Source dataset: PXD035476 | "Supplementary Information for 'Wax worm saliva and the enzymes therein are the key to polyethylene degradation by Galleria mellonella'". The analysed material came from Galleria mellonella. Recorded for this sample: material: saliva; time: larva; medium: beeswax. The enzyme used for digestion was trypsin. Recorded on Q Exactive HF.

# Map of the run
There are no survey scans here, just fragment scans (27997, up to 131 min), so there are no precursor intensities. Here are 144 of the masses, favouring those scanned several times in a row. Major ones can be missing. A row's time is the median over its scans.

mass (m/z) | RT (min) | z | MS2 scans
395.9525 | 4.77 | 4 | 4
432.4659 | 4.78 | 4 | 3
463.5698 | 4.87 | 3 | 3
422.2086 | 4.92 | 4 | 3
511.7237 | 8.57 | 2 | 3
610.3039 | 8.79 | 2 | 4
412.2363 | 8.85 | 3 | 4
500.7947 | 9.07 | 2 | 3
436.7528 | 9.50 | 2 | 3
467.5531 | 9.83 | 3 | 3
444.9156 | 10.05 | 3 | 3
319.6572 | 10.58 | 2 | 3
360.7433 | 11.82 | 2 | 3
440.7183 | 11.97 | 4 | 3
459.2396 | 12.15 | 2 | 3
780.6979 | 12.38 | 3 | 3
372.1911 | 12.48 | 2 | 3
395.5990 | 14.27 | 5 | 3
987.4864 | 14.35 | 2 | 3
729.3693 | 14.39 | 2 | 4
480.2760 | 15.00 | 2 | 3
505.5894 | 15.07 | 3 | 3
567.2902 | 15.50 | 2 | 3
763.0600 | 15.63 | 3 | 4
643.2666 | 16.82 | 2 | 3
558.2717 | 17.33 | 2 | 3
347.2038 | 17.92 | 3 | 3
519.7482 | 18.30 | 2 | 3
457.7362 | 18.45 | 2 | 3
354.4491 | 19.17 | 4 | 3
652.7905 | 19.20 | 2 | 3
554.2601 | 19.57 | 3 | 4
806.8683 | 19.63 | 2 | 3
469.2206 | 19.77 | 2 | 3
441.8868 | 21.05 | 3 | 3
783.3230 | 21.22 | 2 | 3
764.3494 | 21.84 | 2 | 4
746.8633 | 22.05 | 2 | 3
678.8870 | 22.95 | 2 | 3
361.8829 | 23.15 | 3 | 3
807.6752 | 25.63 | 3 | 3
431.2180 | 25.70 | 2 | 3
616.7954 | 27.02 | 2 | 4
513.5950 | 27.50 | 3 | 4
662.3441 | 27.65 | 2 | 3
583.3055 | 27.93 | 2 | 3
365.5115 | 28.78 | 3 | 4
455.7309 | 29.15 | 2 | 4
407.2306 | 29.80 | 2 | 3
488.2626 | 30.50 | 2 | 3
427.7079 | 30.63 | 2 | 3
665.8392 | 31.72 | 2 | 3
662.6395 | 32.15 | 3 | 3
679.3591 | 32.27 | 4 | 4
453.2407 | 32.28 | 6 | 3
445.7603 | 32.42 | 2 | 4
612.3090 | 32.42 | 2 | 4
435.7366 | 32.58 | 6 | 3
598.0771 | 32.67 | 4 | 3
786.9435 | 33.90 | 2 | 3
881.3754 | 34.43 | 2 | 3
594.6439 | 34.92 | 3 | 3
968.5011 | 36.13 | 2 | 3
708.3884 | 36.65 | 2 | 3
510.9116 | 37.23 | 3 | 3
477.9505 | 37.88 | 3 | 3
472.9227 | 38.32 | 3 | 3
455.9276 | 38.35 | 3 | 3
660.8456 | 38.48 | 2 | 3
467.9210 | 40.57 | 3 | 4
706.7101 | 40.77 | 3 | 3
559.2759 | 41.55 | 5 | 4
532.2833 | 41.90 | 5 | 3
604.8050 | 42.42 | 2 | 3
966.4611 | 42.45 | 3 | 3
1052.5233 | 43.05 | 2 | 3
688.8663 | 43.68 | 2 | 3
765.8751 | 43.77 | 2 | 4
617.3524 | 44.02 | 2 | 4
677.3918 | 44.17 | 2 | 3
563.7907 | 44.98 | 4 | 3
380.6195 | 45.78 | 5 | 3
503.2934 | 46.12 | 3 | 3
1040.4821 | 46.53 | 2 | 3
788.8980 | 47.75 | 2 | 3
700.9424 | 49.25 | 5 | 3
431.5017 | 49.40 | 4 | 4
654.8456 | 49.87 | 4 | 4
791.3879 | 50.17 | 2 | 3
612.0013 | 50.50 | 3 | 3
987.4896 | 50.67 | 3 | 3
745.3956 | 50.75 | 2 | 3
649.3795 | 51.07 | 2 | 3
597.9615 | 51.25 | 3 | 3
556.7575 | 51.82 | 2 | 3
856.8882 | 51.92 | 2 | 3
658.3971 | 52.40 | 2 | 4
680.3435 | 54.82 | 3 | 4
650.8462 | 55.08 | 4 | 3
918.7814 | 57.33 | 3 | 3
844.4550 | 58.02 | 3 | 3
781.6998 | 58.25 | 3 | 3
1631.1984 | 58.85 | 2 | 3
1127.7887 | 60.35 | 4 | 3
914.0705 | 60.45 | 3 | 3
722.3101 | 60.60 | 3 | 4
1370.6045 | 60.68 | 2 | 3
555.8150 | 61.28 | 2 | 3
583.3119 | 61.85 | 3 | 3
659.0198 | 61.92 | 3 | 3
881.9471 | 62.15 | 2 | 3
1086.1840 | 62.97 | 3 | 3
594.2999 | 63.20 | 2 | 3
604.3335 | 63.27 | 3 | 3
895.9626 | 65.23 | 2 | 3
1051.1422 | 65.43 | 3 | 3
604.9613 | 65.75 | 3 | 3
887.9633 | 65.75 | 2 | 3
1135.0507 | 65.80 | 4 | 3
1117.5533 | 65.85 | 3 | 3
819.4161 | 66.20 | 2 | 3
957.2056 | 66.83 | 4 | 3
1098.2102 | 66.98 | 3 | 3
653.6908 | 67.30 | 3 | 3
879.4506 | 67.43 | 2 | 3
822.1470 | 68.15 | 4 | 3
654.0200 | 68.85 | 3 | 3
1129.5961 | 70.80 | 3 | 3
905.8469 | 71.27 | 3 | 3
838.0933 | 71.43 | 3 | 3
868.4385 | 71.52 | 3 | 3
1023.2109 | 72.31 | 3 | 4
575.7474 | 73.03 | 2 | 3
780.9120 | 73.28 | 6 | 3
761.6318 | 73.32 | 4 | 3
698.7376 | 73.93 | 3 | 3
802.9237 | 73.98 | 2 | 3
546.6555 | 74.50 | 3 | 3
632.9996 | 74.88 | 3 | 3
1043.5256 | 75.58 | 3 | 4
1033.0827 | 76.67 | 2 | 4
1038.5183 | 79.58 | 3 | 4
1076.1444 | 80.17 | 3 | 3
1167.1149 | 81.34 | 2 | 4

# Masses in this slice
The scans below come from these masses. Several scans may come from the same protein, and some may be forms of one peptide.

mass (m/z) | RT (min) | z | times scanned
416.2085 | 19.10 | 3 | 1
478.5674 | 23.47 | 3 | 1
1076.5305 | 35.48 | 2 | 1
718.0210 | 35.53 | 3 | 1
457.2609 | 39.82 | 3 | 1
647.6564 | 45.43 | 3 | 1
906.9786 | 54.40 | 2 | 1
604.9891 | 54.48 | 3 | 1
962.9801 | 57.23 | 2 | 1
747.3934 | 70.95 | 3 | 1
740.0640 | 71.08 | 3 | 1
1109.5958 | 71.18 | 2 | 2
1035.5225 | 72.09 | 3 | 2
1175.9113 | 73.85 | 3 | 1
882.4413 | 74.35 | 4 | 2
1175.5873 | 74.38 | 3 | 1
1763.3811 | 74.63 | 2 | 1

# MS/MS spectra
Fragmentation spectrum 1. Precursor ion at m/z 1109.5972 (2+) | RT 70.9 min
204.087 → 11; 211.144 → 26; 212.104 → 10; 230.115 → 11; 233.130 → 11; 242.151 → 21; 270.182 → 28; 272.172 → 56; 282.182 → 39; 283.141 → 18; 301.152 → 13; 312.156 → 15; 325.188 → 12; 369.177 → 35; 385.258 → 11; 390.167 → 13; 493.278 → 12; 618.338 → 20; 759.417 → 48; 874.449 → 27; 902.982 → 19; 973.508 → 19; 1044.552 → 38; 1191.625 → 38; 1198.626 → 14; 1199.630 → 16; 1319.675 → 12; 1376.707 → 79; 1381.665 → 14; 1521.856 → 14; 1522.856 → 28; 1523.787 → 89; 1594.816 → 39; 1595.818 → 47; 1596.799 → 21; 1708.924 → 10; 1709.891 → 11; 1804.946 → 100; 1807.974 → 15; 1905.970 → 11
Peptide call: AIGATPLAFGQFAVDC(cam)TLIPR, confident
From: Cathepsin D (LOC113509730, A0A6J1WFY8)
Assignments: 211.14 -> PL internal, 212.10 -> GAT-H2O internal, 230.12 -> GAT internal, 242.15 -> b3, 272.17 -> y2, 282.18 -> PLA internal, 385.26 -> y3, 493.28 -> b6-H2O, 759.42 -> y6, 874.45 -> y7, 902.98 -> y16++, 973.51 -> y8, 1044.55 -> y9, 1191.63 -> y10, 1319.68 -> y11, 1376.71 -> y12, 1523.79 -> y13, 1594.82 -> y14, 1595.82 -> y14 iso1, 1804.95 -> y16, 1905.97 -> y17

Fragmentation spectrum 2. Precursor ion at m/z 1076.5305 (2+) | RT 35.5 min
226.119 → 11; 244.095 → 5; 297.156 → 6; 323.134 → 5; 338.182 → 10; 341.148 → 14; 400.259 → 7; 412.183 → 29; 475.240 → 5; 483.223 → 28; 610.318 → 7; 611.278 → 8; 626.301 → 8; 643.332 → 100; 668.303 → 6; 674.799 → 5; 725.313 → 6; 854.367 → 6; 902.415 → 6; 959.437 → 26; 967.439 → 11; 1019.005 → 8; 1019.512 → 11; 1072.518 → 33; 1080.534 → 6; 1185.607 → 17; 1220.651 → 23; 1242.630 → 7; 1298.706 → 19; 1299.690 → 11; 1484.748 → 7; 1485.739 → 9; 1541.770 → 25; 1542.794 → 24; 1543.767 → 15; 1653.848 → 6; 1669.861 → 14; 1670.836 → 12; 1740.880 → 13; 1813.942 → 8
Peptide call: DPQAAQGGEIILGGSDPAHYR, confident
From: Cathepsin D (LOC113509730, A0A6J1WFY8)
Assignments: 226.12 -> PQ internal, 244.10 -> GGE internal, 297.16 -> PQA internal, 323.13 -> b3-H2O, 338.18 -> y2, 341.15 -> b3, 412.18 -> b4, 475.24 -> y3, 483.22 -> b5, 611.28 -> b6, 626.30 -> y5-NH3, 643.33 -> y5, 668.30 -> b7, 725.31 -> b8, 854.37 -> b9, 902.42 -> y8, 959.44 -> y9, 967.44 -> b10, 1019.01 -> y20++, 1019.51 -> y20++ iso1, 1072.52 -> y10, 1080.53 -> b11, 1185.61 -> y11, 1298.71 -> y12, 1484.75 -> y14, 1485.74 -> y14 iso1, 1541.77 -> y15, 1740.88 -> y17

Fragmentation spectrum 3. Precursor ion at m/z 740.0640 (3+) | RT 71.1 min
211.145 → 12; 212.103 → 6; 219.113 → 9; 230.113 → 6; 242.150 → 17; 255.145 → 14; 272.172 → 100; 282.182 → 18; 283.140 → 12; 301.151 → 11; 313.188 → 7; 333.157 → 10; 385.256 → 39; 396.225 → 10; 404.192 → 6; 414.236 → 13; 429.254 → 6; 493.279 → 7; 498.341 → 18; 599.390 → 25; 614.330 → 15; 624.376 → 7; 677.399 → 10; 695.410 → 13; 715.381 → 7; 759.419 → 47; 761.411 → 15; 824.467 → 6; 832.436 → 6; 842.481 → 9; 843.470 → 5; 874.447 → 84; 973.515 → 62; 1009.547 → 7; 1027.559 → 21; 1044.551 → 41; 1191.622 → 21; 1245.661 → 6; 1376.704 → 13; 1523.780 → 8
The same neutral mass as scan 1, at another charge and at about the same time. Recurring here: that scan's y3, y6, y7, y8, y9, y10, y12 and y13.
Peptide call: AIGATPLAFGQFAVDC(cam)TLIPR, confident
From: Cathepsin D (LOC113509730, A0A6J1WFY8)
Assignments: 211.15 -> PL internal, 212.10 -> GAT-H2O internal, 219.11 -> AF internal, 230.11 -> GAT internal, 242.15 -> b3, 255.15 -> y2-NH3, 272.17 -> y2, 282.18 -> PLA internal, 313.19 -> b4, 333.16 -> FGQ internal, 385.26 -> y3, 396.23 -> b5-H2O, 404.19 -> AFGQ internal, 414.24 -> b5, 429.25 -> PLAF internal, 493.28 -> b6-H2O, 498.34 -> y4, 599.39 -> y5, 614.33 -> PLAFGQ internal, 624.38 -> b7, 677.40 -> b8-H2O, 695.41 -> b8, 759.42 -> y6, 824.47 -> b9-H2O, 842.48 -> b9, 874.45 -> y7, 973.52 -> y8, 1009.55 -> b11-H2O, 1027.56 -> b11, 1044.55 -> y9, 1191.62 -> y10, 1245.66 -> b13, 1376.70 -> y12, 1523.78 -> y13

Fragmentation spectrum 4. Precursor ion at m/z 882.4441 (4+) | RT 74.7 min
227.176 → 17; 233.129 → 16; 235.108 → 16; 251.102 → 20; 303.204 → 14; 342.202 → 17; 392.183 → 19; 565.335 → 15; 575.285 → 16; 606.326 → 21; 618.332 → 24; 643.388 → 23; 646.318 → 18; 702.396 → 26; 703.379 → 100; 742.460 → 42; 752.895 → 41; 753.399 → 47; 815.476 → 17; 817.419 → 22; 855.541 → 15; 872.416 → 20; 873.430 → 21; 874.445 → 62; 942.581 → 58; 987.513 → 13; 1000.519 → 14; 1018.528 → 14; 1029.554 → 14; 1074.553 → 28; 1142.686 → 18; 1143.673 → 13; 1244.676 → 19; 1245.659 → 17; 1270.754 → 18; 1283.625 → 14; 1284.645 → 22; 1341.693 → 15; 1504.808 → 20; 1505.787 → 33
Peptide call: YAVSGPAPEPLSNYLDAQYFGPISIGNPPQSFK at M+2, probable
From: Cathepsin D (LOC113509730, A0A6J1WFY8)
Assignments: 235.11 -> b2, 392.18 -> YLD internal, 575.29 -> b6, 606.33 -> y5, 646.32 -> b7, 703.38 -> y6, 817.42 -> y7, 872.42 -> b9, 874.45 -> y8, 987.51 -> y9, 1074.55 -> y10, 1283.63 -> b13, 1341.69 -> y13

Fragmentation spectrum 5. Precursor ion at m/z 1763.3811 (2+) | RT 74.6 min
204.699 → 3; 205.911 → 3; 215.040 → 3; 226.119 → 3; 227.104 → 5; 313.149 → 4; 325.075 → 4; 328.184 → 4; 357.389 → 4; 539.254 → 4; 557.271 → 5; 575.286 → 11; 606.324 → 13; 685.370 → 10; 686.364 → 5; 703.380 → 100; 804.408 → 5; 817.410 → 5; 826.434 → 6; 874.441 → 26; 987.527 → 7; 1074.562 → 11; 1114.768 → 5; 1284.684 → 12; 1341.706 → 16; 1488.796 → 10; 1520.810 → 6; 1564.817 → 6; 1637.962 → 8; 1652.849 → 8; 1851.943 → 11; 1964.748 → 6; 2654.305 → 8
Peptide call: YAVSGPAPEPLSNYLDAQYFGPISIGNPPQSFK at M+1, possible; alternatively YAVSGPAPEPLSNYLDAQ(deam)YFGPISIGNPPQSFK, unlikely; alternatively YAVSGPAPEPLSN(deam)YLDAQYFGPISIGNPPQSFK, unlikely
Deamidation and a 13C precursor both add about 1 Da.
From: Cathepsin D (LOC113509730, A0A6J1WFY8)
Assignments, assuming the first: 226.12 -> PQ internal, 227.10 -> PE internal, 313.15 -> PQS internal, 557.27 -> b6-H2O, 575.29 -> b6, 606.32 -> y5, 685.37 -> y6-H2O, 686.36 -> y6-NH3, 703.38 -> y6, 817.41 -> y7, 874.44 -> y8, 987.53 -> y9, 1074.56 -> y10, 1284.68 -> y12, 1341.71 -> y13, 1488.80 -> y14

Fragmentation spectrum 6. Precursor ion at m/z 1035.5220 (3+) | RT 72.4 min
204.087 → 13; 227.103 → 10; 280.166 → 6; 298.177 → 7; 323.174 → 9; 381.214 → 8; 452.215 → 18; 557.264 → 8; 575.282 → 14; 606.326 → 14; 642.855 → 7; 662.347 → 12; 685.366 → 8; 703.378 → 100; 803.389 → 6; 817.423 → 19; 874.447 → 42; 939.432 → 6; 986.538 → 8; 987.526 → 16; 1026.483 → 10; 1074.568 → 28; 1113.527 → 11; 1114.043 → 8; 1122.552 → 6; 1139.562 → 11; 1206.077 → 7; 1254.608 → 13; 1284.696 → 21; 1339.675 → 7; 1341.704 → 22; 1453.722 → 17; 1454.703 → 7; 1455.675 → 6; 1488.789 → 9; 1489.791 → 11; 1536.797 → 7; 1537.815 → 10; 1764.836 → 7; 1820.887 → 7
Peptide call: GPAPEPLSNYLDAQYFGPISIGNPPQSFK, confident
From: Cathepsin D (LOC113509730, A0A6J1WFY8)
Assignments: 227.10 -> PE internal, 280.17 -> PLS-H2O internal, 298.18 -> PLS internal, 323.17 -> b4, 381.21 -> y3, 452.22 -> b5, 575.28 -> PLSNY internal, 606.33 -> y5, 642.86 -> y12++, 662.35 -> b7, 685.37 -> y6-H2O, 703.38 -> y6, 817.42 -> y7, 874.45 -> y8, 987.53 -> y9, 1026.48 -> b10, 1074.57 -> y10, 1122.55 -> b11-NH3, 1139.56 -> b11, 1254.61 -> b12, 1284.70 -> y12, 1341.70 -> y13, 1453.72 -> b14, 1488.79 -> y14, 1489.79 -> y14 iso1

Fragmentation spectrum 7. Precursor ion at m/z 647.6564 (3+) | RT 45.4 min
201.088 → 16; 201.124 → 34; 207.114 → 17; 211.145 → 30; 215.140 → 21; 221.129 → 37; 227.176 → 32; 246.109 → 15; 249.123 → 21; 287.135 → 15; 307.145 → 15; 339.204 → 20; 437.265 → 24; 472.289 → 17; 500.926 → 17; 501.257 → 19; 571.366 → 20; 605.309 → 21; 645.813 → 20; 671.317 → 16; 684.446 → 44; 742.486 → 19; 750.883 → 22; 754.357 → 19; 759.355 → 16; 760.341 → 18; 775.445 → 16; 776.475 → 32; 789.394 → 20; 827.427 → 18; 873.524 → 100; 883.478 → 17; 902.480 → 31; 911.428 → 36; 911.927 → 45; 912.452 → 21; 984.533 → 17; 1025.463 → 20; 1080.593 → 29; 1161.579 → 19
Peptide call: GQTFAEAM(ox)SEPGLAFVAAK, possible
From: Cathepsin D (LOC113509730, A0A6J1WFY8), if the peptide is right
Assignments: 201.12 -> y2-NH3, 287.14 -> b3, 339.20 -> PGLA internal, 437.27 -> y9++, 645.81 -> y13-NH3++, 776.48 -> y8, 873.52 -> y9, 984.53 -> y10-H2O

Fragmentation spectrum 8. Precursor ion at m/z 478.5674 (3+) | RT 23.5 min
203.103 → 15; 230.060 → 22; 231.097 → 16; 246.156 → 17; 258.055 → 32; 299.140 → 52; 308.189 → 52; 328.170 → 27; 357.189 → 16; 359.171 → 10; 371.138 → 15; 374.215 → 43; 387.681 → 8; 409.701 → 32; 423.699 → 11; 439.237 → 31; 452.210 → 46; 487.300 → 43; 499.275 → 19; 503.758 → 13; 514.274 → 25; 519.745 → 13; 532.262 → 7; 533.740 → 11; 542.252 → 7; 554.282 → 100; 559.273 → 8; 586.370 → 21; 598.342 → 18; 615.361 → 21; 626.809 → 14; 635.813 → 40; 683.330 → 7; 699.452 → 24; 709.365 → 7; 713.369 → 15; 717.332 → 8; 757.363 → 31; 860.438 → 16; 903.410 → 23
Peptide call: YYTEFDVANRR, confident
From: Cathepsin D (LOC113509730, A0A6J1WFY8)
Assignments: 203.10 -> TE-CO internal, 231.10 -> TE internal, 299.14 -> a2, 308.19 -> y5++, 357.19 -> y6-NH3++, 439.24 -> y7++, 499.28 -> y4-NH3, 503.76 -> y8++, 554.28 -> y9++, 598.34 -> y5-NH3, 626.81 -> y10-H2O++, 635.81 -> y10++, 713.37 -> y6-NH3, 860.44 -> y7-NH3

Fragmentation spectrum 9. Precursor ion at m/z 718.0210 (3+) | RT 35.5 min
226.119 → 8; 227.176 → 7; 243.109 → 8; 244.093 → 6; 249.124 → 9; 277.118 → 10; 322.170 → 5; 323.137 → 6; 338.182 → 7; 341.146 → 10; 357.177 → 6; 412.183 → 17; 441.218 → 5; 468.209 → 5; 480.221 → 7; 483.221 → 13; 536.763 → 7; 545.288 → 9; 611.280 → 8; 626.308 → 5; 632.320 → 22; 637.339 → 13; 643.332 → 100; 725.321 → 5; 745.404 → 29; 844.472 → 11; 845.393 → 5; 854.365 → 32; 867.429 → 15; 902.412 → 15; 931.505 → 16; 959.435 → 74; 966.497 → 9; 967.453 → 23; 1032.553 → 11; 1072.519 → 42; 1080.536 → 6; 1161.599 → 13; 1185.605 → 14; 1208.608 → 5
Same neutral mass as scan 2, at another charge and at about the same time. Shared peaks include that scan's b10, b11, y2, y5, y8, y9, y10 and y11.
Peptide call: DPQAAQGGEIILGGSDPAHYR, confident
From: Cathepsin D (LOC113509730, A0A6J1WFY8)
Assignments: 226.12 -> PQ internal, 243.11 -> QGG internal, 244.09 -> GGE internal, 322.17 -> y5++, 323.14 -> b3-H2O, 338.18 -> y2, 341.15 -> b3, 357.18 -> GGEI internal, 412.18 -> b4, 480.22 -> y9++, 483.22 -> b5, 536.76 -> y10++, 611.28 -> b6, 626.31 -> y5-NH3, 643.33 -> y5, 725.32 -> b8, 845.39 -> y7, 854.37 -> b9, 902.41 -> y8, 959.44 -> y9, 967.45 -> b10, 1072.52 -> y10, 1080.54 -> b11, 1185.61 -> y11
Likely interfering peptide: LLNQVTEPVMYK/2 at m/z 717.89, with 227.18 -> b2, 441.22 -> y3, 637.34 -> y5, 867.43 -> y7, 966.50 -> y8, 1208.61 -> y10

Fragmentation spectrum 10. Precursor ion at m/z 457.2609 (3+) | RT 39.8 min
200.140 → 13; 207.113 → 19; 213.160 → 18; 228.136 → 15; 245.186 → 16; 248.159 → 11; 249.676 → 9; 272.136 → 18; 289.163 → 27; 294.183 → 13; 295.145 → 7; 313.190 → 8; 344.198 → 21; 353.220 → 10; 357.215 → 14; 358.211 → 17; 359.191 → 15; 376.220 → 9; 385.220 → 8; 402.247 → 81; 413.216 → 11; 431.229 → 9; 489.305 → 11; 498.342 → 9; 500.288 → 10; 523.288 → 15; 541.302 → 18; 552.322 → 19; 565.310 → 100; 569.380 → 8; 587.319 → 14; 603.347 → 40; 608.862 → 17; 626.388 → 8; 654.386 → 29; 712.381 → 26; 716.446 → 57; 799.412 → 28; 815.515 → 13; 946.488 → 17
Peptide call: VKPVFSFYLNR, confident
From: Cathepsin D (LOC113509730, A0A6J1WFY8)
Assignments: 200.14 -> LN-CO internal, 228.14 -> LN internal, 272.14 -> y2-NH3, 289.16 -> y2, 344.20 -> PVF internal, 385.22 -> y3-NH3, 402.25 -> y3, 431.23 -> PVFS internal, 541.30 -> b9++, 565.31 -> y4, 712.38 -> y5, 799.41 -> y6, 946.49 -> y7

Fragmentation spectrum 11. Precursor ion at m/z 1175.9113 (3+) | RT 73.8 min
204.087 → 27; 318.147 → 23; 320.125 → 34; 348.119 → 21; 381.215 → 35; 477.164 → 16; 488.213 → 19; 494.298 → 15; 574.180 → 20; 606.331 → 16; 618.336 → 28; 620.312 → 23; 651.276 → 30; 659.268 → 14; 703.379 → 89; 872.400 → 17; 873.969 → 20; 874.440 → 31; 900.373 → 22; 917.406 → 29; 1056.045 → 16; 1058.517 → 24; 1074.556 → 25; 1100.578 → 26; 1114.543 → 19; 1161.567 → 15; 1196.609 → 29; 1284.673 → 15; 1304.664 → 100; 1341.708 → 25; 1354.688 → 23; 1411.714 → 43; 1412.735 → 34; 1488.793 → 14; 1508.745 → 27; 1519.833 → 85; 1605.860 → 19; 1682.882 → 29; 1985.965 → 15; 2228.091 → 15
Relative to scan 6, this peptide measures about 421.17 Da heavier. Shared peaks include that scan's y3, y5, y6, y8, y10, y12, y13 and y14.
Peptide call: YAVSGPAPEPLSN(deam)YLDAQYFGPISIGNPPQSFK, possible; alternatively YAVSGPAPEPLSNYLDAQ(deam)YFGPISIGNPPQSFK, unlikely; alternatively YAVSGPAPEPLSNYLDAQYFGPISIGNPPQSFK at M+1, unlikely
Deamidation and a 13C precursor both add about 1 Da.
From: Cathepsin D (LOC113509730, A0A6J1WFY8)
Assignments, assuming the first: 381.22 -> y3, 606.33 -> y5, 703.38 -> y6, 872.40 -> b9, 874.44 -> y8, 1074.56 -> y10, 1284.67 -> y12, 1341.71 -> y13, 1488.79 -> y14

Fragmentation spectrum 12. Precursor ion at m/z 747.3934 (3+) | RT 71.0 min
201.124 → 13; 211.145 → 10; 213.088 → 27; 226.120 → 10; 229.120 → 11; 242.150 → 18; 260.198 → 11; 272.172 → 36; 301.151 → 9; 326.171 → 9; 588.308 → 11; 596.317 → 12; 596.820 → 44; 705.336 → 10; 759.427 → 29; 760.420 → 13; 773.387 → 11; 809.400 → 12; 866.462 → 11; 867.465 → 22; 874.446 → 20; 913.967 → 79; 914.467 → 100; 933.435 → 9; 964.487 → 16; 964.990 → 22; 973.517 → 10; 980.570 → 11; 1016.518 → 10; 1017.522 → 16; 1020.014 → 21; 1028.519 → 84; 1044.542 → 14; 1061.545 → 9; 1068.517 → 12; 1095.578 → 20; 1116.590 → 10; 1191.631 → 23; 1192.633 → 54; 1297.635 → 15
Peptide call: unassigned

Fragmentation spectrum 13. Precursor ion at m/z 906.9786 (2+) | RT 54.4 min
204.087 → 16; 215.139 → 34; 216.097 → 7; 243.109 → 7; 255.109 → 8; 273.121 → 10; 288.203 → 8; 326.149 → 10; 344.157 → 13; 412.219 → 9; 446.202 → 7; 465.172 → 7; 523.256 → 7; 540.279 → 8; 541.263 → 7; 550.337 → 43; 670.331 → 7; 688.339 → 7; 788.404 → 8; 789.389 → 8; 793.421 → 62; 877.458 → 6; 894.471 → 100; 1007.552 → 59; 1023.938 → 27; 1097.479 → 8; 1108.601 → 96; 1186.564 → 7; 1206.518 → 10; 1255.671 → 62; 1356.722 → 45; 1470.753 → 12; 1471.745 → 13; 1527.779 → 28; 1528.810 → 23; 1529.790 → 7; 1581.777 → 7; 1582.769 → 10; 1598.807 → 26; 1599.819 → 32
Peptide call: TIAGNTFTLTGADYVLR, confident
From: Cathepsin D (LOC113509730, A0A6J1WFY8)
Assignments: 215.14 -> b2, 216.10 -> NT internal, 243.11 -> AGN internal, 255.11 -> GNT-H2O internal, 273.12 -> GNT internal, 288.20 -> y2, 344.16 -> AGNT internal, 540.28 -> b6-H2O, 541.26 -> b6-NH3, 550.34 -> y4, 793.42 -> y7, 894.47 -> y8, 1007.55 -> y9, 1108.60 -> y10, 1255.67 -> y11, 1356.72 -> y12, 1470.75 -> y13, 1471.75 -> y13 iso1, 1527.78 -> y14, 1581.78 -> y15-NH3, 1582.77 -> y15-NH3 iso1, 1598.81 -> y15, 1599.82 -> y15 iso1

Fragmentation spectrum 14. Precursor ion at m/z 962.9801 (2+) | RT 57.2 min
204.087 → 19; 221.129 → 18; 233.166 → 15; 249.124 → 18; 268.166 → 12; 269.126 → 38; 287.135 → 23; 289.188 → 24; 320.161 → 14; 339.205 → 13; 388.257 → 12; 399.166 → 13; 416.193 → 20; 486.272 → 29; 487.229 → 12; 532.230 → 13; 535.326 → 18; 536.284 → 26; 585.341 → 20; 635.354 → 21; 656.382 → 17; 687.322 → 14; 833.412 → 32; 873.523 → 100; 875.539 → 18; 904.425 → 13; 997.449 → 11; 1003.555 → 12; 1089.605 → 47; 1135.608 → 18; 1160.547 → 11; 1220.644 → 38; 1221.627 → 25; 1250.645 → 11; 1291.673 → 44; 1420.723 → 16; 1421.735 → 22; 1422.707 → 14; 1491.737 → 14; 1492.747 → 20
Peptide call: GQTFAEAMSEPGLAFVAAK, confident
From: Cathepsin D (LOC113509730, A0A6J1WFY8)
Assignments: 221.13 -> TF-CO internal, 249.12 -> TF internal, 268.17 -> PGL internal, 269.13 -> b3-H2O, 287.14 -> b3, 289.19 -> y3, 320.16 -> TFA internal, 339.21 -> PGLA internal, 388.26 -> y4, 416.19 -> b4-H2O, 486.27 -> PGLAF internal, 487.23 -> b5-H2O, 535.33 -> y5, 585.34 -> PGLAFV internal, 687.32 -> b7-H2O, 873.52 -> y9, 1089.61 -> y11, 1220.64 -> y12, 1291.67 -> y13, 1420.72 -> y14, 1421.74 -> y14 iso1, 1491.74 -> y15, 1492.75 -> y15 iso1

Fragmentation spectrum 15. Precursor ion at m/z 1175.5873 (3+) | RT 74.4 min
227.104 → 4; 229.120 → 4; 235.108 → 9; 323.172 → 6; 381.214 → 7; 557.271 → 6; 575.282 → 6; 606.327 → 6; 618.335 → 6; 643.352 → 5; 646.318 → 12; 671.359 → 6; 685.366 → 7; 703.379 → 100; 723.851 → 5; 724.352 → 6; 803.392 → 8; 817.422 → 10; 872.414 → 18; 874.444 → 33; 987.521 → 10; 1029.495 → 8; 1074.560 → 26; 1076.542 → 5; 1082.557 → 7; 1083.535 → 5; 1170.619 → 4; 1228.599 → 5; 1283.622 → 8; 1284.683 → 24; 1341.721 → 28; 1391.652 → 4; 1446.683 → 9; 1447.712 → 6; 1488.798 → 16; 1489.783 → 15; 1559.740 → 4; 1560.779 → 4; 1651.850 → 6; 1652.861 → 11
Compared with scan 6, this peptide measures about 420.20 Da heavier. Recurring here: that scan's y6, y7, y8, y9, y10, y12, y13 and y14. Moved by the same mass: that scan's b5 to 872.41 (b9 here), b7 to 1082.56 (b11 here), b10 to 1446.68 (b14 here).
Peptide call: YAVSGPAPEPLSNYLDAQYFGPISIGNPPQSFK, confident
From: Cathepsin D (LOC113509730, A0A6J1WFY8)
Assignments: 227.10 -> PE internal, 229.12 -> LD internal, 235.11 -> b2, 323.17 -> PPQ internal, 381.21 -> y3, 557.27 -> b6-H2O, 575.28 -> b6, 606.33 -> y5, 646.32 -> b7, 671.36 -> y13++, 685.37 -> y6-H2O, 703.38 -> y6, 817.42 -> y7, 872.41 -> b9, 874.44 -> y8, 987.52 -> y9, 1074.56 -> y10, 1082.56 -> b11, 1170.62 -> y11-NH3, 1283.62 -> b13, 1284.68 -> y12, 1341.72 -> y13, 1446.68 -> b14, 1488.80 -> y14, 1651.85 -> y15, 1652.86 -> y15 iso1

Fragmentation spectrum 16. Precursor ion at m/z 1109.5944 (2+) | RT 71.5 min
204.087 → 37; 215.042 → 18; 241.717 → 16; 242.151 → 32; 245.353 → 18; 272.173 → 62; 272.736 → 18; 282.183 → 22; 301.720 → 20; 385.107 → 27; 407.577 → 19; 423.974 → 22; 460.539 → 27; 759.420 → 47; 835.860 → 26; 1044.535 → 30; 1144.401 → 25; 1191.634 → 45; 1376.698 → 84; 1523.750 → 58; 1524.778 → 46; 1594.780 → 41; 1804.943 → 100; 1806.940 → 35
Same neutral mass as scan 3, in a different charge state and at about the same time. The peaks in common include scan 3's b3, y2, y6, y9, y10, y12 and y13.
Peptide call: AIGATPLAFGQFAVDC(cam)TLIPR, probable
From: Cathepsin D (LOC113509730, A0A6J1WFY8)
Assignments: 242.15 -> b3, 272.17 -> y2, 282.18 -> PLA internal, 759.42 -> y6, 1044.54 -> y9, 1191.63 -> y10, 1376.70 -> y12, 1523.75 -> y13, 1594.78 -> y14, 1804.94 -> y16

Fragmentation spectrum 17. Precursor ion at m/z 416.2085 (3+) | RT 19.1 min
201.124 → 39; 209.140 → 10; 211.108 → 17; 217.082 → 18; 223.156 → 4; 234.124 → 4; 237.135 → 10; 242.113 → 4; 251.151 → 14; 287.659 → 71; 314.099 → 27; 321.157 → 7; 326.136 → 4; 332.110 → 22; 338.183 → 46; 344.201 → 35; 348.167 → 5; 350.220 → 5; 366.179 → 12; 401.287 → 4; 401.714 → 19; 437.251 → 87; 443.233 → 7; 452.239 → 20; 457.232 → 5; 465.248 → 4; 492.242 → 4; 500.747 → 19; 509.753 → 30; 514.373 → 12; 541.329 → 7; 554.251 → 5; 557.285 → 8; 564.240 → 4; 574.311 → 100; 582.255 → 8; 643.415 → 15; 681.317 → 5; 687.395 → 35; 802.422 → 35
Peptide call: EVDTDLHVYR, confident
From: Cathepsin D (LOC113509730, A0A6J1WFY8)
Assignments: 201.12 -> a2, 209.14 -> HV-CO internal, 211.11 -> b2-H2O, 217.08 -> DT internal, 223.16 -> LH-CO internal, 237.14 -> HV internal, 251.15 -> LH internal, 287.66 -> y4++, 314.10 -> DTD-H2O internal, 321.16 -> y2-NH3, 326.14 -> b3-H2O, 332.11 -> DTD internal, 338.18 -> y2, 344.20 -> y5++, 350.22 -> LHV internal, 366.18 -> DLH internal, 401.71 -> y6++, 437.25 -> y3, 443.23 -> y7-H2O++, 452.24 -> y7++, 465.25 -> DLHV internal, 500.75 -> y8-H2O++, 509.75 -> y8++, 557.29 -> y4-NH3, 574.31 -> y4, 687.40 -> y5, 802.42 -> y6

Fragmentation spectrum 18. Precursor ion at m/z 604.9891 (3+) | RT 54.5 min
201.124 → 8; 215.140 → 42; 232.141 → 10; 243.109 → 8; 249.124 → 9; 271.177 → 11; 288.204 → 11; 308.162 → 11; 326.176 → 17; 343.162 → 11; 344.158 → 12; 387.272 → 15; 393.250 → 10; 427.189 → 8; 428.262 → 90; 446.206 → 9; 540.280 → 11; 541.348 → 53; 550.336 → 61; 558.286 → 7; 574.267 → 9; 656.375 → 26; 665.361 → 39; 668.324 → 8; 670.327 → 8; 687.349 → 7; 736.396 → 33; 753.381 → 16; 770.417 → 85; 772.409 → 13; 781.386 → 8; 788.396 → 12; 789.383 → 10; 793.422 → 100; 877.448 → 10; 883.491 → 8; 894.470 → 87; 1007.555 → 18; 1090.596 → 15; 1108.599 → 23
The same neutral mass as scan 13, in a different charge state and at about the same time. The peaks in common include that scan's b2, y2, y4, y7, y8, y9 and y10.
Peptide call: TIAGNTFTLTGADYVLR, confident
From: Cathepsin D (LOC113509730, A0A6J1WFY8)
Assignments: 215.14 -> b2, 243.11 -> AGN internal, 249.12 -> TF internal, 271.18 -> y2-NH3, 288.20 -> y2, 344.16 -> AGNT internal, 387.27 -> y3, 540.28 -> b6-H2O, 550.34 -> y4, 558.29 -> b6, 665.36 -> y5, 687.35 -> b7-H2O, 736.40 -> y6, 788.40 -> b8-H2O, 789.38 -> b8-NH3, 793.42 -> y7, 877.45 -> y8-NH3, 894.47 -> y8, 1007.56 -> y9, 1090.60 -> y10-H2O, 1108.60 -> y10

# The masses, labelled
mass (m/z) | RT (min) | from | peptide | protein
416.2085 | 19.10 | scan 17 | EVDTDLHVYR | Cathepsin D (A0A6J1WFY8)
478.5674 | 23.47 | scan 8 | YYTEFDVANRR | Cathepsin D (A0A6J1WFY8)
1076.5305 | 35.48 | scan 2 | DPQAAQGGEIILGGSDPAHYR | Cathepsin D (A0A6J1WFY8)
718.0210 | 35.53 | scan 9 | DPQAAQGGEIILGGSDPAHYR | Cathepsin D (A0A6J1WFY8)
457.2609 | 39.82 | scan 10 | VKPVFSFYLNR | Cathepsin D (A0A6J1WFY8)
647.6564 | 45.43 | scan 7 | GQTFAEAM(ox)SEPGLAFVAAK (uncertain) | Cathepsin D (A0A6J1WFY8), if the peptide is right
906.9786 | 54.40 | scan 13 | TIAGNTFTLTGADYVLR | Cathepsin D (A0A6J1WFY8)
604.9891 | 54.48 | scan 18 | TIAGNTFTLTGADYVLR | Cathepsin D (A0A6J1WFY8)
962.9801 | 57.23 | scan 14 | GQTFAEAMSEPGLAFVAAK | Cathepsin D (A0A6J1WFY8)
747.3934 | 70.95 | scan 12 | unlabelled | -
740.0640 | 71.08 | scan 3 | AIGATPLAFGQFAVDC(cam)TLIPR | Cathepsin D (A0A6J1WFY8)
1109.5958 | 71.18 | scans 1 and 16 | AIGATPLAFGQFAVDC(cam)TLIPR | Cathepsin D (A0A6J1WFY8)
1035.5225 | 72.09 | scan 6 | GPAPEPLSNYLDAQYFGPISIGNPPQSFK | Cathepsin D (A0A6J1WFY8)
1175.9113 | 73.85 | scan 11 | YAVSGPAPEPLSN(deam)YLDAQYFGPISIGNPPQSFK (uncertain) | Cathepsin D (A0A6J1WFY8)
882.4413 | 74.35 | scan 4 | YAVSGPAPEPLSNYLDAQYFGPISIGNPPQSFK at M+2 | Cathepsin D (A0A6J1WFY8)
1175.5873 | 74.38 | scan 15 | YAVSGPAPEPLSNYLDAQYFGPISIGNPPQSFK | Cathepsin D (A0A6J1WFY8)
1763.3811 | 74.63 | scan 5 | YAVSGPAPEPLSNYLDAQYFGPISIGNPPQSFK at M+1 (uncertain) | Cathepsin D (A0A6J1WFY8)

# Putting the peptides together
- Scans 1, 2, 3, 4, 5, 6, 8, 9, 10, 11, 13, 14, 15, 16, 17 and 18: 9 peptides of Cathepsin D (LOC113509730, A0A6J1WFY8). These scans cover residues 36-45, 48-80, 152-170, 200-231, 288-308, 315-331 and 367-377 of its 384 residues. Scan 7 may belong here too.